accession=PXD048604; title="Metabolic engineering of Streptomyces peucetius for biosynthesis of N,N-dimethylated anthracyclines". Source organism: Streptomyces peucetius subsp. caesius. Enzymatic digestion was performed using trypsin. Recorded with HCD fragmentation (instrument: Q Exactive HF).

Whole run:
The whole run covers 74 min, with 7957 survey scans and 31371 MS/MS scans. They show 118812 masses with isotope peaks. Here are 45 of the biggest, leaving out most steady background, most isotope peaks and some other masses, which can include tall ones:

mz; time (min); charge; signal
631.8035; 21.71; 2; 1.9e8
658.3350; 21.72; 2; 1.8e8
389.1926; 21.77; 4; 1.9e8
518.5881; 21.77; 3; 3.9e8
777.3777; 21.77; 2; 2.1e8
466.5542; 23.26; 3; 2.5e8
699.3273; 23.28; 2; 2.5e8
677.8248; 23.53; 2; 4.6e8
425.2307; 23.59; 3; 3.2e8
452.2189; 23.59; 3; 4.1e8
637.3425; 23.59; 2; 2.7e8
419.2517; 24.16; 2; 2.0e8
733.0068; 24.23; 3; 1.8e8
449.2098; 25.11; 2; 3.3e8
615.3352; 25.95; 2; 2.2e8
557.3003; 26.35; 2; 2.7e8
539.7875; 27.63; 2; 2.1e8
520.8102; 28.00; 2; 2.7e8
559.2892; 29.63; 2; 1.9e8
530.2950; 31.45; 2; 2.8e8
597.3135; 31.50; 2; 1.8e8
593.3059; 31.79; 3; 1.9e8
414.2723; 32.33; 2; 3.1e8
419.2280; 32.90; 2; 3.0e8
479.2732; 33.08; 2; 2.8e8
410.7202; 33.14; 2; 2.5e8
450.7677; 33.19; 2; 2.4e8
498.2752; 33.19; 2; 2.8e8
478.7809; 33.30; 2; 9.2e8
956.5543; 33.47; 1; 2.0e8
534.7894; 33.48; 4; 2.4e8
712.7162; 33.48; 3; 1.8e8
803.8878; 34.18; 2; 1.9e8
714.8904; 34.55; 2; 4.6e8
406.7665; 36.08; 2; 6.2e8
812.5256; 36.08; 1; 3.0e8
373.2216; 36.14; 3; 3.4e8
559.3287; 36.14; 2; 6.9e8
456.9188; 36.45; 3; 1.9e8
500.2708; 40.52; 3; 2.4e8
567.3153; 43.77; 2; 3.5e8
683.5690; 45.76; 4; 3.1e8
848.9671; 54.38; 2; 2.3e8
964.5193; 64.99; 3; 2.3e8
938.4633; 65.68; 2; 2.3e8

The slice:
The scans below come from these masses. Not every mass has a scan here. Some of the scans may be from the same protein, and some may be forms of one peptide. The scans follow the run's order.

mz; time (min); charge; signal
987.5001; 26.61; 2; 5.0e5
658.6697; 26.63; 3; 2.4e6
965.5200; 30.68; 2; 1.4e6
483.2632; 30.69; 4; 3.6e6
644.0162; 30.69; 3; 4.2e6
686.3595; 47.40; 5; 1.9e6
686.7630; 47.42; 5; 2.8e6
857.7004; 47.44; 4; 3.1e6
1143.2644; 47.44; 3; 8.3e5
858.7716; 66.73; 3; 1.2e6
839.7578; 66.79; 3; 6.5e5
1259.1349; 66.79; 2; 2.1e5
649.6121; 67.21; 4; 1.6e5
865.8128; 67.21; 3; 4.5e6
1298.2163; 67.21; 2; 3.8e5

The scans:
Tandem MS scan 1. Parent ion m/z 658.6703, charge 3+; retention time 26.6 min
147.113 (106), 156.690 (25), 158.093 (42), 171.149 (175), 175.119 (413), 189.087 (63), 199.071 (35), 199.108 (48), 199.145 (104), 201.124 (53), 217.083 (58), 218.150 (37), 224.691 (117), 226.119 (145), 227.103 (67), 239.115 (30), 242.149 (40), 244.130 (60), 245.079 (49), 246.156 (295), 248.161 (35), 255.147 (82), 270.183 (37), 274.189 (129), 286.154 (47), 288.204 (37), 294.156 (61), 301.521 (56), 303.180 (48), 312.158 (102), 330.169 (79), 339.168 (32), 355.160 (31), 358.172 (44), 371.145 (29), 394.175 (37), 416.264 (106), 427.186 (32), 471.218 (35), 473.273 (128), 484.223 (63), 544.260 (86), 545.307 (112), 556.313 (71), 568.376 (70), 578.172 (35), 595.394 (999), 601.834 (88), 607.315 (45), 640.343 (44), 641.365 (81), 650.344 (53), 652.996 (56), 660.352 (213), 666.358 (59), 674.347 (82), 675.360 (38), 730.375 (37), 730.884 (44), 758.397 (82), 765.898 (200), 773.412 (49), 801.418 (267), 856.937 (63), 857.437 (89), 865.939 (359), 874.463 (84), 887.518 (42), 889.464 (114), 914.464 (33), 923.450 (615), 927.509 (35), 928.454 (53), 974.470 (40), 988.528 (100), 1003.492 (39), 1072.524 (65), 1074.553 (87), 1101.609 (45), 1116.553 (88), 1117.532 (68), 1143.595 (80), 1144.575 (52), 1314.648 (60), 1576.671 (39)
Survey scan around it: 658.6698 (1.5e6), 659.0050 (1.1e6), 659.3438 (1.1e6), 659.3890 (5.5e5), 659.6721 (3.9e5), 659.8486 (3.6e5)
Putative IDs:
#1 KDEAAQTRAETVEELQR: 0.99
Peaks accounted for: 158.09 = y(1)-NH3 | 175.12 = y(1) | 226.12 = b(2)-H2O | 227.10 = b(2)-NH3 | 244.13 = b(2) | 286.15 = y(2)-NH3 | 303.18 = y(2) | 312.16 = internal-ETV-H2O | 330.17 = internal-ETV | 355.16 = b(3)-H2O | 416.26 = y(3) | 427.19 = b(4)-NH3 | 545.31 = y(4) | 607.32 = y(10)-NH3^2 | 653.00 = precursor-NH3^3 | 666.36 = y(11)^2 | 674.35 = y(5) | 730.38 = y(12)^2 | 765.90 = y(13)^2 | 773.41 = y(6) | 801.42 = y(14)^2 | 856.94 = y(15)-H2O^2 | 857.44 = y(7)-NH3 | 865.94 = y(15)^2 | 874.46 = y(7) | 923.45 = y(16)^2 | 1003.49 = y(8) | 1074.55 = y(9) | 1314.65 = y(11)-NH3

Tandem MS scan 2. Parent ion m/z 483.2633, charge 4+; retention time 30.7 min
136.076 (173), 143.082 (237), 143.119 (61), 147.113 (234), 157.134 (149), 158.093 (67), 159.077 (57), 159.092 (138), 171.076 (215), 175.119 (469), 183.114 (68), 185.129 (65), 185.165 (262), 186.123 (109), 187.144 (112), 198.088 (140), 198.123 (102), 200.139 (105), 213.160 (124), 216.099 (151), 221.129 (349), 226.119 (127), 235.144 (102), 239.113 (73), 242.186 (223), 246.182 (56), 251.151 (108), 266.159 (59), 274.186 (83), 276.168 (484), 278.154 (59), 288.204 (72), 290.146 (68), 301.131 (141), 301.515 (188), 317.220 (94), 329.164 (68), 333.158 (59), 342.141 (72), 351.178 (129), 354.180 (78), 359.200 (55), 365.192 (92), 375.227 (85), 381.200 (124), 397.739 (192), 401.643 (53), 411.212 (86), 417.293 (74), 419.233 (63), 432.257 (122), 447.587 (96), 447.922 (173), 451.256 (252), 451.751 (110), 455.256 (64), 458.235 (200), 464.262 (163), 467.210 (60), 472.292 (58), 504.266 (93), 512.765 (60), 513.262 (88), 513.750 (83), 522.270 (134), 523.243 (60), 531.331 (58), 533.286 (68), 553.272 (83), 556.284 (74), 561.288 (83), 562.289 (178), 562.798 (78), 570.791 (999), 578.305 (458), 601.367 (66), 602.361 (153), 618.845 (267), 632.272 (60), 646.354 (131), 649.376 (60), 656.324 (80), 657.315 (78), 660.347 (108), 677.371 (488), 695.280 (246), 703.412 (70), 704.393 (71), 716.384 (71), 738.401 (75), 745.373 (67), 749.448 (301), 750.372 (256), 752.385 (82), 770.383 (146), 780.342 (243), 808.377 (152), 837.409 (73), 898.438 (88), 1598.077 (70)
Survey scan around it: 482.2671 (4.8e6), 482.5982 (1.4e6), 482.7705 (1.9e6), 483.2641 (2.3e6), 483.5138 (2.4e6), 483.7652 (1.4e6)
Putative IDs:
#1 VNHLNVLPQGAPERETR: 0.99
Peaks accounted for: 158.09 = y(1)-NH3 | 175.12 = y(1) | 186.12 = a(2) | 226.12 = internal-GAP | 276.17 = y(2) | 351.18 = b(3) | 354.18 = internal-PQGA | 365.19 = internal-NHL | 458.24 = y(8)^2 | 464.26 = b(4) | 513.26 = y(9)-H2O^2 | 513.75 = y(9)-NH3^2 | 522.27 = y(9)^2 | 570.79 = y(10)^2 | 578.31 = b(5) | 649.38 = a(6) | 660.35 = b(6)-NH3 | 677.37 = b(6) | 770.38 = y(6)-NH3 | 898.44 = y(8)-NH3

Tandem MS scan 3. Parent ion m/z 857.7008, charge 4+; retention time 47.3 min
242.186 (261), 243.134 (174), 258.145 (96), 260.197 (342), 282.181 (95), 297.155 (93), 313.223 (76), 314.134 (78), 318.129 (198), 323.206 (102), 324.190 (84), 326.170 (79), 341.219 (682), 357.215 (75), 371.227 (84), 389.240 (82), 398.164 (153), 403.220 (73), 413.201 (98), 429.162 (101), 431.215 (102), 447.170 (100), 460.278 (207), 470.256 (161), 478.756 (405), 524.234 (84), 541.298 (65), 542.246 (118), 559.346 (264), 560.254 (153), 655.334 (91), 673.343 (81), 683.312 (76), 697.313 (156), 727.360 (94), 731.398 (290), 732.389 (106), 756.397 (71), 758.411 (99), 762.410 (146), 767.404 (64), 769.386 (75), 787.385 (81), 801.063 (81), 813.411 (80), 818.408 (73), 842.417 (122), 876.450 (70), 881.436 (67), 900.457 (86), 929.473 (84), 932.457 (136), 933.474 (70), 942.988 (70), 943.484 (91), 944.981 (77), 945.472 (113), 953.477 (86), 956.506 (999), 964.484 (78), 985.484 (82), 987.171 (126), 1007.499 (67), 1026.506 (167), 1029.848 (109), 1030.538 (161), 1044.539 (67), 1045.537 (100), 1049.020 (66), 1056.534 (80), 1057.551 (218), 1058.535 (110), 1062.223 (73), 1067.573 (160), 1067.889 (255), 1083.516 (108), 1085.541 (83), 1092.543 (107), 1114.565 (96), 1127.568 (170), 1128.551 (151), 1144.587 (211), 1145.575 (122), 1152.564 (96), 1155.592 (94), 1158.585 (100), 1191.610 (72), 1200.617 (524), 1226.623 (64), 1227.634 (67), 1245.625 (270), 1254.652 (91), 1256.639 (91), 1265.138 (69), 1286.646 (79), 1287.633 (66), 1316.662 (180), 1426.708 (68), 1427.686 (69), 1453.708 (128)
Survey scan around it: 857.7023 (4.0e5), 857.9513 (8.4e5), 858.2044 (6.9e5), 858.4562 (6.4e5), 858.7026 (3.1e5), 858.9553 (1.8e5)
Putative IDs:
#1 NLLETTDLKPSEVVHLNAHATSTPQGDVAEIK: 0.99
Peaks accounted for: 242.19 = y(2)-H2O | 243.13 = internal-LE | 260.20 = y(2) | 313.22 = a(3) | 314.13 = internal-PSE | 318.13 = internal-TTD | 323.21 = b(3)-H2O | 324.19 = b(3)-NH3 | 341.22 = b(3) | 357.22 = internal-DLK | 371.23 = y(3)-H2O | 389.24 = y(3) | 398.16 = internal-PQGD | 413.20 = internal-PSEV | 431.22 = internal-TTDL | 447.17 = internal-ETTD | 460.28 = y(4) | 470.26 = b(4) | 478.76 = y(9)^2 | 559.35 = y(5) | 655.33 = b(6)-NH3 | 727.36 = y(14)^2 | 731.40 = y(7) | 787.39 = b(7) | 842.42 = y(8)-NH3 | 876.45 = y(17)^2 | 900.46 = b(8) | 944.98 = y(18)^2 | 956.51 = y(9) | 1029.85 = y(29)^3 | 1057.55 = y(10) | 1127.57 = y(11)-NH3 | 1144.59 = y(11) | 1191.61 = y(23)-H2O^2 | 1200.62 = y(23)^2 | 1227.63 = y(12)-H2O | 1245.63 = y(12) | 1316.66 = y(13) | 1426.71 = b(27)-NH3^2

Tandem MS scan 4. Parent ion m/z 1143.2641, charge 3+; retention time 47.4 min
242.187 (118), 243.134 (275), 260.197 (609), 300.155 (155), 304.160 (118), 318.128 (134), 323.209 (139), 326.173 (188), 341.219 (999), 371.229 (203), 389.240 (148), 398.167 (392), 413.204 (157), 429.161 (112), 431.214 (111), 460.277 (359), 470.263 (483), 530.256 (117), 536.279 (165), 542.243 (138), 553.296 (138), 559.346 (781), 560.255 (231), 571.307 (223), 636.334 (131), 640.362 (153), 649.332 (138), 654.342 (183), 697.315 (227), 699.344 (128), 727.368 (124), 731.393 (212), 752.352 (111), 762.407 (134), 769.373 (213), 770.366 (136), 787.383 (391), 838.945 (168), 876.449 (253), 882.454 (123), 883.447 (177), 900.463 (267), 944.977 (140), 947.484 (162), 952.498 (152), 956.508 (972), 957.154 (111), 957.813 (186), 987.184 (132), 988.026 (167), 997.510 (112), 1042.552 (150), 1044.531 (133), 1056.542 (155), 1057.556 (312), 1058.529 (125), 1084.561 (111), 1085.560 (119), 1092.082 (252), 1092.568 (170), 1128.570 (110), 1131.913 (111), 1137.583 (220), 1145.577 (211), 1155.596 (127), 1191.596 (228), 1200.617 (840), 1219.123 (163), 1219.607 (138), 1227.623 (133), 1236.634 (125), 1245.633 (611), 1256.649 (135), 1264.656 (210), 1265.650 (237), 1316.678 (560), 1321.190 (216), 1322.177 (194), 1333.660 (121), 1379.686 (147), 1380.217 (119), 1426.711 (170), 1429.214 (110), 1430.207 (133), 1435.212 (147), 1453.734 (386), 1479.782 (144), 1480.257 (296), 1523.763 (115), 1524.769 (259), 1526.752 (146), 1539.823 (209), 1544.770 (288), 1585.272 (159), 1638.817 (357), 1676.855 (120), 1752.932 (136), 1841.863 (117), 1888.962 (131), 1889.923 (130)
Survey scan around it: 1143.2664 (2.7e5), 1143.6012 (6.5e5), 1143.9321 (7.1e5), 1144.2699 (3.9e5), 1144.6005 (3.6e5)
Same neutral mass as scan 3, at another charge and at about the same time. Shared peaks include that scan's y(9), y(10), y(12), y(13), y(14)^2, y(17)^2, y(18)^2 and y(23)^2.
Putative IDs:
#1 NLLETTDLKPSEVVHLNAHATSTPQGDVAEIK: 0.99
Peaks accounted for: 242.19 = y(2)-H2O | 243.13 = internal-LE | 260.20 = y(2) | 300.16 = internal-VAE | 318.13 = internal-TTD | 323.21 = b(3)-H2O | 341.22 = b(3) | 371.23 = y(3)-H2O | 389.24 = y(3) | 398.17 = internal-PQGD | 413.20 = internal-PSEV | 431.21 = internal-TTDL | 460.28 = y(4) | 470.26 = b(4) | 553.30 = b(5)-H2O | 559.35 = y(5) | 571.31 = b(5) | 649.33 = internal-PSEVVH | 654.34 = b(6)-H2O | 727.37 = y(14)^2 | 731.39 = y(7) | 769.37 = b(7)-H2O | 770.37 = b(7)-NH3 | 787.38 = b(7) | 838.95 = b(15)^2 | 876.45 = y(17)^2 | 882.45 = b(8)-H2O | 883.45 = b(8)-NH3 | 900.46 = b(8) | 944.98 = y(18)^2 | 952.50 = b(17)^2 | 956.51 = y(9) | 988.03 = b(18)^2 | 1056.54 = b(19)^2 | 1057.56 = y(10) | 1092.08 = b(20)^2 | 1137.58 = precursor-NH3^3 | 1191.60 = y(23)-H2O^2 | 1200.62 = y(23)^2 | 1227.62 = y(12)-H2O | 1236.63 = b(23)^2 | 1245.63 = y(12) | 1264.66 = y(24)^2 | 1316.68 = y(13) | 1321.19 = y(25)^2 | 1426.71 = b(27)-NH3^2 | 1429.21 = y(27)^2 | 1435.21 = b(27)^2 | 1453.73 = y(14) | 1479.78 = y(28)^2 | 1524.77 = y(15) | 1539.82 = b(14) | 1638.82 = y(16) | 1676.86 = b(15) | 1888.96 = y(18)

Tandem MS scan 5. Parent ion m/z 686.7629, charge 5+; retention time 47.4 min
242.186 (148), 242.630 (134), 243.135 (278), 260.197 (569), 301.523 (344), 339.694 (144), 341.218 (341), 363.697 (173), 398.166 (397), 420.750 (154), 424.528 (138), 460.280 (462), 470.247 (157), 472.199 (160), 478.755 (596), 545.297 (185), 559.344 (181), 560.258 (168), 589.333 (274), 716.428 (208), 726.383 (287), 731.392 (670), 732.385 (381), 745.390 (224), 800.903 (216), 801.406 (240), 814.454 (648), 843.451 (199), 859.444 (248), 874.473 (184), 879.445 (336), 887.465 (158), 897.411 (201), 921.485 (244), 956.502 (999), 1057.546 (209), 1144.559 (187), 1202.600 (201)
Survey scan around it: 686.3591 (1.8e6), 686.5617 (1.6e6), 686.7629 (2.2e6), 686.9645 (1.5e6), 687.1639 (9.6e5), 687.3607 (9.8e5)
Putative IDs:
#1 NLLETTDLKPSEVVHLNAHATSTPQGDVAEIK isolated at M+2: 0.85
#2 something else: 0.15
Peaks accounted for: 242.19 = y(2)-H2O | 243.14 = internal-LE | 260.20 = y(2) | 341.22 = b(3) | 398.17 = internal-PQGD | 460.28 = y(4) | 470.25 = y(9)-NH3^2 | 478.76 = y(9)^2 | 559.34 = y(5) | 731.39 = y(7) | 859.44 = y(8) | 956.50 = y(9) | 1057.55 = y(10)

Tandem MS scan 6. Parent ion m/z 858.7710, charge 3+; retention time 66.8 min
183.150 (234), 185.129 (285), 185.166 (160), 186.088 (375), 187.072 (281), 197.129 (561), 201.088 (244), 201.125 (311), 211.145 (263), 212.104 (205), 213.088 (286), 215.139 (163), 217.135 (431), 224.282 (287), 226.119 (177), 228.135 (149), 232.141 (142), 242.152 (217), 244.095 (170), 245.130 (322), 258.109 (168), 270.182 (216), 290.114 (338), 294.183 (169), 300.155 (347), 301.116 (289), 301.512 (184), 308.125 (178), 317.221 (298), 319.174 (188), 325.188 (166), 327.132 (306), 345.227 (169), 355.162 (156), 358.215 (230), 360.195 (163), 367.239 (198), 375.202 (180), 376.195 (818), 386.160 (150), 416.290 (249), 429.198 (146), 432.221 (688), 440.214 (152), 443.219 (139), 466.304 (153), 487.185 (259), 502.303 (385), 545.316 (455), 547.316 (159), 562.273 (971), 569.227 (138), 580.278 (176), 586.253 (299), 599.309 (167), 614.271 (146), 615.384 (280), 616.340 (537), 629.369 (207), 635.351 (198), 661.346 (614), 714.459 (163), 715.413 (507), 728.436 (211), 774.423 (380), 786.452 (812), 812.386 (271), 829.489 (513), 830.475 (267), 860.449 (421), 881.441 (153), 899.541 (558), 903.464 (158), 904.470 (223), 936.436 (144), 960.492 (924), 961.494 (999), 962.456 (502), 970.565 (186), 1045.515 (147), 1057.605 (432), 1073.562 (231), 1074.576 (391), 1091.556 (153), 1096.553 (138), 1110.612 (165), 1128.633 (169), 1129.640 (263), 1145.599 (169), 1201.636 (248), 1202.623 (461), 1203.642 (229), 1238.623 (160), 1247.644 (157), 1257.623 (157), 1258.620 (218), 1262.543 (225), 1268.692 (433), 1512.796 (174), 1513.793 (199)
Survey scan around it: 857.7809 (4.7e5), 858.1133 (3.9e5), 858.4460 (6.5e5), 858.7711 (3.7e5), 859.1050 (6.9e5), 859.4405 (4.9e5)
Putative IDs:
#1 [+57.0215]-GADGEVYNVNADLAASALAVALGAER: 0.70
#2 something else: 0.30
Peaks accounted for: 186.09 = b(2) | 242.15 = internal-AVA | 244.10 = internal-ADG | 258.11 = internal-GAE | 300.16 = y(6)-NH3^2 | 301.12 = b(3) | 358.22 = y(7)^2 | 375.20 = y(3) | 432.22 = y(4) | 487.19 = b(5) | 545.32 = y(5) | 586.25 = b(6) | 599.31 = y(6)-NH3 | 616.34 = y(6) | 715.41 = y(7) | 786.45 = y(8) | 899.54 = y(9) | 904.47 = y(19)-H2O^2 | 970.57 = y(10) | 1057.61 = y(11) | 1110.61 = y(12)-H2O | 1128.63 = y(12) | 1262.54 = b(12)

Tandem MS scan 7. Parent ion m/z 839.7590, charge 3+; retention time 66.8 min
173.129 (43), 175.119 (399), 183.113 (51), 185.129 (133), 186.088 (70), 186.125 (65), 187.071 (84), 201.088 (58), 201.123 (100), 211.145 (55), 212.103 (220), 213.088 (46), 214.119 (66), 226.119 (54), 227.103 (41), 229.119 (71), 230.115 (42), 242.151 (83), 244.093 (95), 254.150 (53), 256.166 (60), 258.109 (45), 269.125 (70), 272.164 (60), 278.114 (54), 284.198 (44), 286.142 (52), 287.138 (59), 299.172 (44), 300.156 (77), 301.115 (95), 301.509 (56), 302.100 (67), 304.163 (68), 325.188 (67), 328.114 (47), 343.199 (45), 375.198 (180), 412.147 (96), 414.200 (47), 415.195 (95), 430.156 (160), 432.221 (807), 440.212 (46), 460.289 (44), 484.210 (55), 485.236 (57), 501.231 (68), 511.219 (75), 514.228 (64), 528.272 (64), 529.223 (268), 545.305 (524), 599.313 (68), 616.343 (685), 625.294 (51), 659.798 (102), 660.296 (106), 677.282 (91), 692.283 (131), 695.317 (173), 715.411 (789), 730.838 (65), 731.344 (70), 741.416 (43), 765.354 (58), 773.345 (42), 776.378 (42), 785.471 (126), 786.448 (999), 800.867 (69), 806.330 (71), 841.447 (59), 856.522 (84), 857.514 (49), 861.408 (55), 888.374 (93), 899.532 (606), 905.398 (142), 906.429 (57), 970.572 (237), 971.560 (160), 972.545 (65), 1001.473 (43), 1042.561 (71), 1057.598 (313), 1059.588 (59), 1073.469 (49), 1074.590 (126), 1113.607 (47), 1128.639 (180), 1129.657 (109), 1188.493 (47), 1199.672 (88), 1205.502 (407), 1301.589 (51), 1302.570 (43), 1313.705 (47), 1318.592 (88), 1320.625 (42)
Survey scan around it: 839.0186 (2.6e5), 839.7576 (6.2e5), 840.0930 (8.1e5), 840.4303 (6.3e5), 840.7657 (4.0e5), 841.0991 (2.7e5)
Putative IDs:
#1 GADGEVYNVNADLAASALAVALGAER: 0.99
Peaks accounted for: 175.12 = y(1) | 185.13 = internal-LA | 186.09 = internal-NA | 186.13 = internal-NV-CO | 187.07 = internal-AD | 201.09 = internal-AE | 201.12 = internal-EV-CO | 212.10 = internal-AAS-H2O | 214.12 = internal-NV | 229.12 = internal-EV | 230.12 = internal-AAS | 242.15 = internal-AVA | 244.09 = b(3) | 256.17 = internal-LAA | 258.11 = internal-GAE | 278.11 = internal-YN | 284.20 = internal-LAV | 286.14 = internal-GEV | 287.14 = y(2)-NH3 | 300.16 = internal-ADL | 301.12 = b(4) | 302.10 = internal-DGE | 304.16 = y(2) | 343.20 = internal-LAAS | 375.20 = y(3) | 412.15 = b(5)-H2O | 414.20 = internal-NADL | 415.20 = y(4)-NH3 | 430.16 = b(5) | 432.22 = y(4) | 501.23 = a(6) | 511.22 = b(6)-H2O | 528.27 = y(5)-NH3 | 529.22 = b(6) | 545.31 = y(5) | 599.31 = y(6)-NH3 | 616.34 = y(6) | 692.28 = b(7) | 715.41 = y(7) | 786.45 = y(8) | 806.33 = b(8) | 888.37 = b(9)-NH3 | 899.53 = y(9) | 905.40 = b(9) | 970.57 = y(10) | 1057.60 = y(11) | 1128.64 = y(12) | 1188.49 = b(12)-NH3 | 1199.67 = y(13) | 1205.50 = b(12) | 1318.59 = b(13)

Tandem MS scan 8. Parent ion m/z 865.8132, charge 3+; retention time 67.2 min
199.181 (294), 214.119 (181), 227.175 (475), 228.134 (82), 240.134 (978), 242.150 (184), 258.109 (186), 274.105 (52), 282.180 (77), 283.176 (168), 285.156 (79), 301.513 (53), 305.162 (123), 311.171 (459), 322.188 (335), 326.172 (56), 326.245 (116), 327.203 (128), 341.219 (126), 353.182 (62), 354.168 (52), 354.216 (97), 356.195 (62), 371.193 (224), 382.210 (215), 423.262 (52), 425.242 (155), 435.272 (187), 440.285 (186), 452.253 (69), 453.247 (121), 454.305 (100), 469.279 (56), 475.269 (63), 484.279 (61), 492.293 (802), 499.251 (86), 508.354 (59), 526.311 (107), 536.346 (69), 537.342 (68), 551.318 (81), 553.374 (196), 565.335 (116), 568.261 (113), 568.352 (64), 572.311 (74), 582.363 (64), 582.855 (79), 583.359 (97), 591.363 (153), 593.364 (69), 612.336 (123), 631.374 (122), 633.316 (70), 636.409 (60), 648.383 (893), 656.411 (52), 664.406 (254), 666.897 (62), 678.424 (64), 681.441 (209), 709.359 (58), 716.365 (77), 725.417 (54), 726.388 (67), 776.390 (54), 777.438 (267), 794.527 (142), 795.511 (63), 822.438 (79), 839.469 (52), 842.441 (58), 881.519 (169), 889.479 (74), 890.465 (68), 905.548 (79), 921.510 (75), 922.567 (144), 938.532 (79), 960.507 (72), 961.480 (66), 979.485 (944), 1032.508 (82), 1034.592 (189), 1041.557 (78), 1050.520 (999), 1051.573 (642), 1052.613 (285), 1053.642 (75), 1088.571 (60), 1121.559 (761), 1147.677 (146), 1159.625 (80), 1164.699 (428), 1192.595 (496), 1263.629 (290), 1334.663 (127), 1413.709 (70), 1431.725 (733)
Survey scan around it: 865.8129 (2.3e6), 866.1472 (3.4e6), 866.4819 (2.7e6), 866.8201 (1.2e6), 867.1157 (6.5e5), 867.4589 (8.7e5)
Putative IDs:
#1 LLVNLGALQELPAAAAADSEGVGLFR: 0.99
Peaks accounted for: 199.18 = a(2) | 214.12 = internal-VN | 227.18 = b(2) | 228.13 = internal-NL | 240.13 = internal-PAA | 242.15 = internal-LQ | 258.11 = internal-QE | 274.11 = internal-ADS | 282.18 = internal-LPA | 285.16 = internal-NLG | 305.16 = y(2)-NH3 | 311.17 = internal-PAAA | 322.19 = y(2) | 326.25 = b(3) | 327.20 = internal-LVN | 353.18 = internal-LQE-H2O | 356.20 = internal-NLGA | 371.19 = internal-LQE | 382.21 = internal-PAAAA | 423.26 = b(4)-NH3 | 435.27 = y(3) | 440.29 = b(4) | 453.25 = internal-PAAAAA | 475.27 = y(4)-NH3 | 484.28 = internal-LQEL | 492.29 = y(4) | 536.35 = b(5)-NH3 | 553.37 = b(5) | 591.36 = y(5) | 593.36 = b(6)-NH3 | 648.38 = y(6) | 664.41 = b(7)-NH3 | 716.37 = y(15)^2 | 905.55 = b(9)-NH3 | 922.57 = b(9) | 961.48 = y(9)-H2O | 979.49 = y(9) | 1032.51 = y(10)-H2O | 1034.59 = b(10)-NH3 | 1050.52 = y(10) | 1121.56 = y(11) | 1147.68 = b(11)-NH3 | 1164.70 = b(11) | 1192.60 = y(12) | 1263.63 = y(13) | 1334.66 = y(14) | 1413.71 = y(15)-H2O | 1431.73 = y(15)

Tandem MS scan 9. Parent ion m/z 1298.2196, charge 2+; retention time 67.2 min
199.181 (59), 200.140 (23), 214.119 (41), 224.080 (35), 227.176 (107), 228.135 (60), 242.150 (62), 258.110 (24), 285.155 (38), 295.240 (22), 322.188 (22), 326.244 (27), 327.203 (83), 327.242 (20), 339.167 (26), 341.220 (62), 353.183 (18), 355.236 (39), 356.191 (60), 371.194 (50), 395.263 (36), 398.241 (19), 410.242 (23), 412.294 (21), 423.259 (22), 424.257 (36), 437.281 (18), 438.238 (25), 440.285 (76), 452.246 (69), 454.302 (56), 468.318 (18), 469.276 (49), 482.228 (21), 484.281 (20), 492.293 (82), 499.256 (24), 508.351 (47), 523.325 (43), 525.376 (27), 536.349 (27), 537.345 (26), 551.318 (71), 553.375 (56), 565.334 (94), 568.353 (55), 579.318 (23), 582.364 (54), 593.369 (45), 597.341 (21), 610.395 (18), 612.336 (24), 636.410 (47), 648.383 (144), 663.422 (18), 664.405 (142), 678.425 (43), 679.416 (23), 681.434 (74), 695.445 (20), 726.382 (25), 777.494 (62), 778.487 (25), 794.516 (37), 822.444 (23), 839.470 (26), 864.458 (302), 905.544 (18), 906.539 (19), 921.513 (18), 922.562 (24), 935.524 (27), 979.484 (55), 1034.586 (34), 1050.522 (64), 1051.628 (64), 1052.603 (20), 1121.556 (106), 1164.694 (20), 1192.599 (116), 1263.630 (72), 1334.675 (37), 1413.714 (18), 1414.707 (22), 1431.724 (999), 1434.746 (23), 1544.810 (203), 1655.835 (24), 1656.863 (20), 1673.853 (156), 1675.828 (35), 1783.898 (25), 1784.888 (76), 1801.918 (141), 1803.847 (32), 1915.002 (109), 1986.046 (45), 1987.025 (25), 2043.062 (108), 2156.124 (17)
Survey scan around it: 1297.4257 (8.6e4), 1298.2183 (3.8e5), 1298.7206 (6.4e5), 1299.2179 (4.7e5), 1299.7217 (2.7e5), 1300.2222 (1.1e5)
Same neutral mass as scan 8, in a different charge state and at about the same time. Recurring here: that scan's y(6), y(9), y(10), y(11), y(12), y(13), y(14) and y(15).
Putative IDs:
#1 LLVNLGALQELPAAAAADSEGVGLFR: 0.99
Peaks accounted for: 199.18 = a(2) | 200.14 = internal-NL-CO | 214.12 = internal-VN | 227.18 = b(2) | 228.14 = internal-NL | 242.15 = internal-LQ | 258.11 = internal-QE | 285.16 = internal-NLG | 322.19 = y(2) | 326.24 = b(3) | 327.20 = internal-LVN | 353.18 = internal-LQE-H2O | 355.24 = internal-LGAL | 356.19 = internal-NLGA | 371.19 = internal-LQE | 412.29 = a(4) | 423.26 = b(4)-NH3 | 440.29 = b(4) | 484.28 = internal-LQEL | 492.29 = y(4) | 525.38 = a(5) | 536.35 = b(5)-NH3 | 553.38 = b(5) | 593.37 = b(6)-NH3 | 610.40 = b(6) | 648.38 = y(6) | 663.42 = b(7)-H2O | 664.41 = b(7)-NH3 | 681.43 = b(7) | 777.49 = b(8)-NH3 | 794.52 = b(8) | 864.46 = y(8) | 905.54 = b(9)-NH3 | 906.54 = b(9)-NH3 13C | 922.56 = b(9) | 979.48 = y(9) | 1034.59 = b(10)-NH3 | 1050.52 = y(10) | 1051.63 = b(10) | 1121.56 = y(11) | 1164.69 = b(11) | 1192.60 = y(12) | 1263.63 = y(13) | 1334.68 = y(14) | 1413.71 = y(15)-H2O | 1414.71 = y(15)-NH3 | 1431.72 = y(15) | 1544.81 = y(16) | 1655.84 = y(17)-H2O | 1673.85 = y(17) | 1783.90 = y(18)-H2O | 1784.89 = y(18)-NH3 | 1801.92 = y(18) | 1915.00 = y(19) | 1986.05 = y(20) | 2043.06 = y(21) | 2156.12 = y(22)

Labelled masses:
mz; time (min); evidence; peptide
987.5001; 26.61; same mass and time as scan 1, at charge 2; KDEAAQTRAETVEELQR
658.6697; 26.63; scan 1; KDEAAQTRAETVEELQR
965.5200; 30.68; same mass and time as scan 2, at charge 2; VNHLNVLPQGAPERETR
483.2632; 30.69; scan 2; VNHLNVLPQGAPERETR
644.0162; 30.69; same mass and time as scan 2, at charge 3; VNHLNVLPQGAPERETR
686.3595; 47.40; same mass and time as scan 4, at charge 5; NLLETTDLKPSEVVHLNAHATSTPQGDVAEIK
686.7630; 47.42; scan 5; NLLETTDLKPSEVVHLNAHATSTPQGDVAEIK isolated at M+2
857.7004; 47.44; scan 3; NLLETTDLKPSEVVHLNAHATSTPQGDVAEIK
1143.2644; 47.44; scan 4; NLLETTDLKPSEVVHLNAHATSTPQGDVAEIK
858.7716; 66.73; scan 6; [+57.0215]-GADGEVYNVNADLAASALAVALGAER (uncertain)
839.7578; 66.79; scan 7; GADGEVYNVNADLAASALAVALGAER
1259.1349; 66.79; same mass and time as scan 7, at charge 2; GADGEVYNVNADLAASALAVALGAER
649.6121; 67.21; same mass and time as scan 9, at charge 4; LLVNLGALQELPAAAAADSEGVGLFR
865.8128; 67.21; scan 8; LLVNLGALQELPAAAAADSEGVGLFR
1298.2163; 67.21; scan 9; LLVNLGALQELPAAAAADSEGVGLFR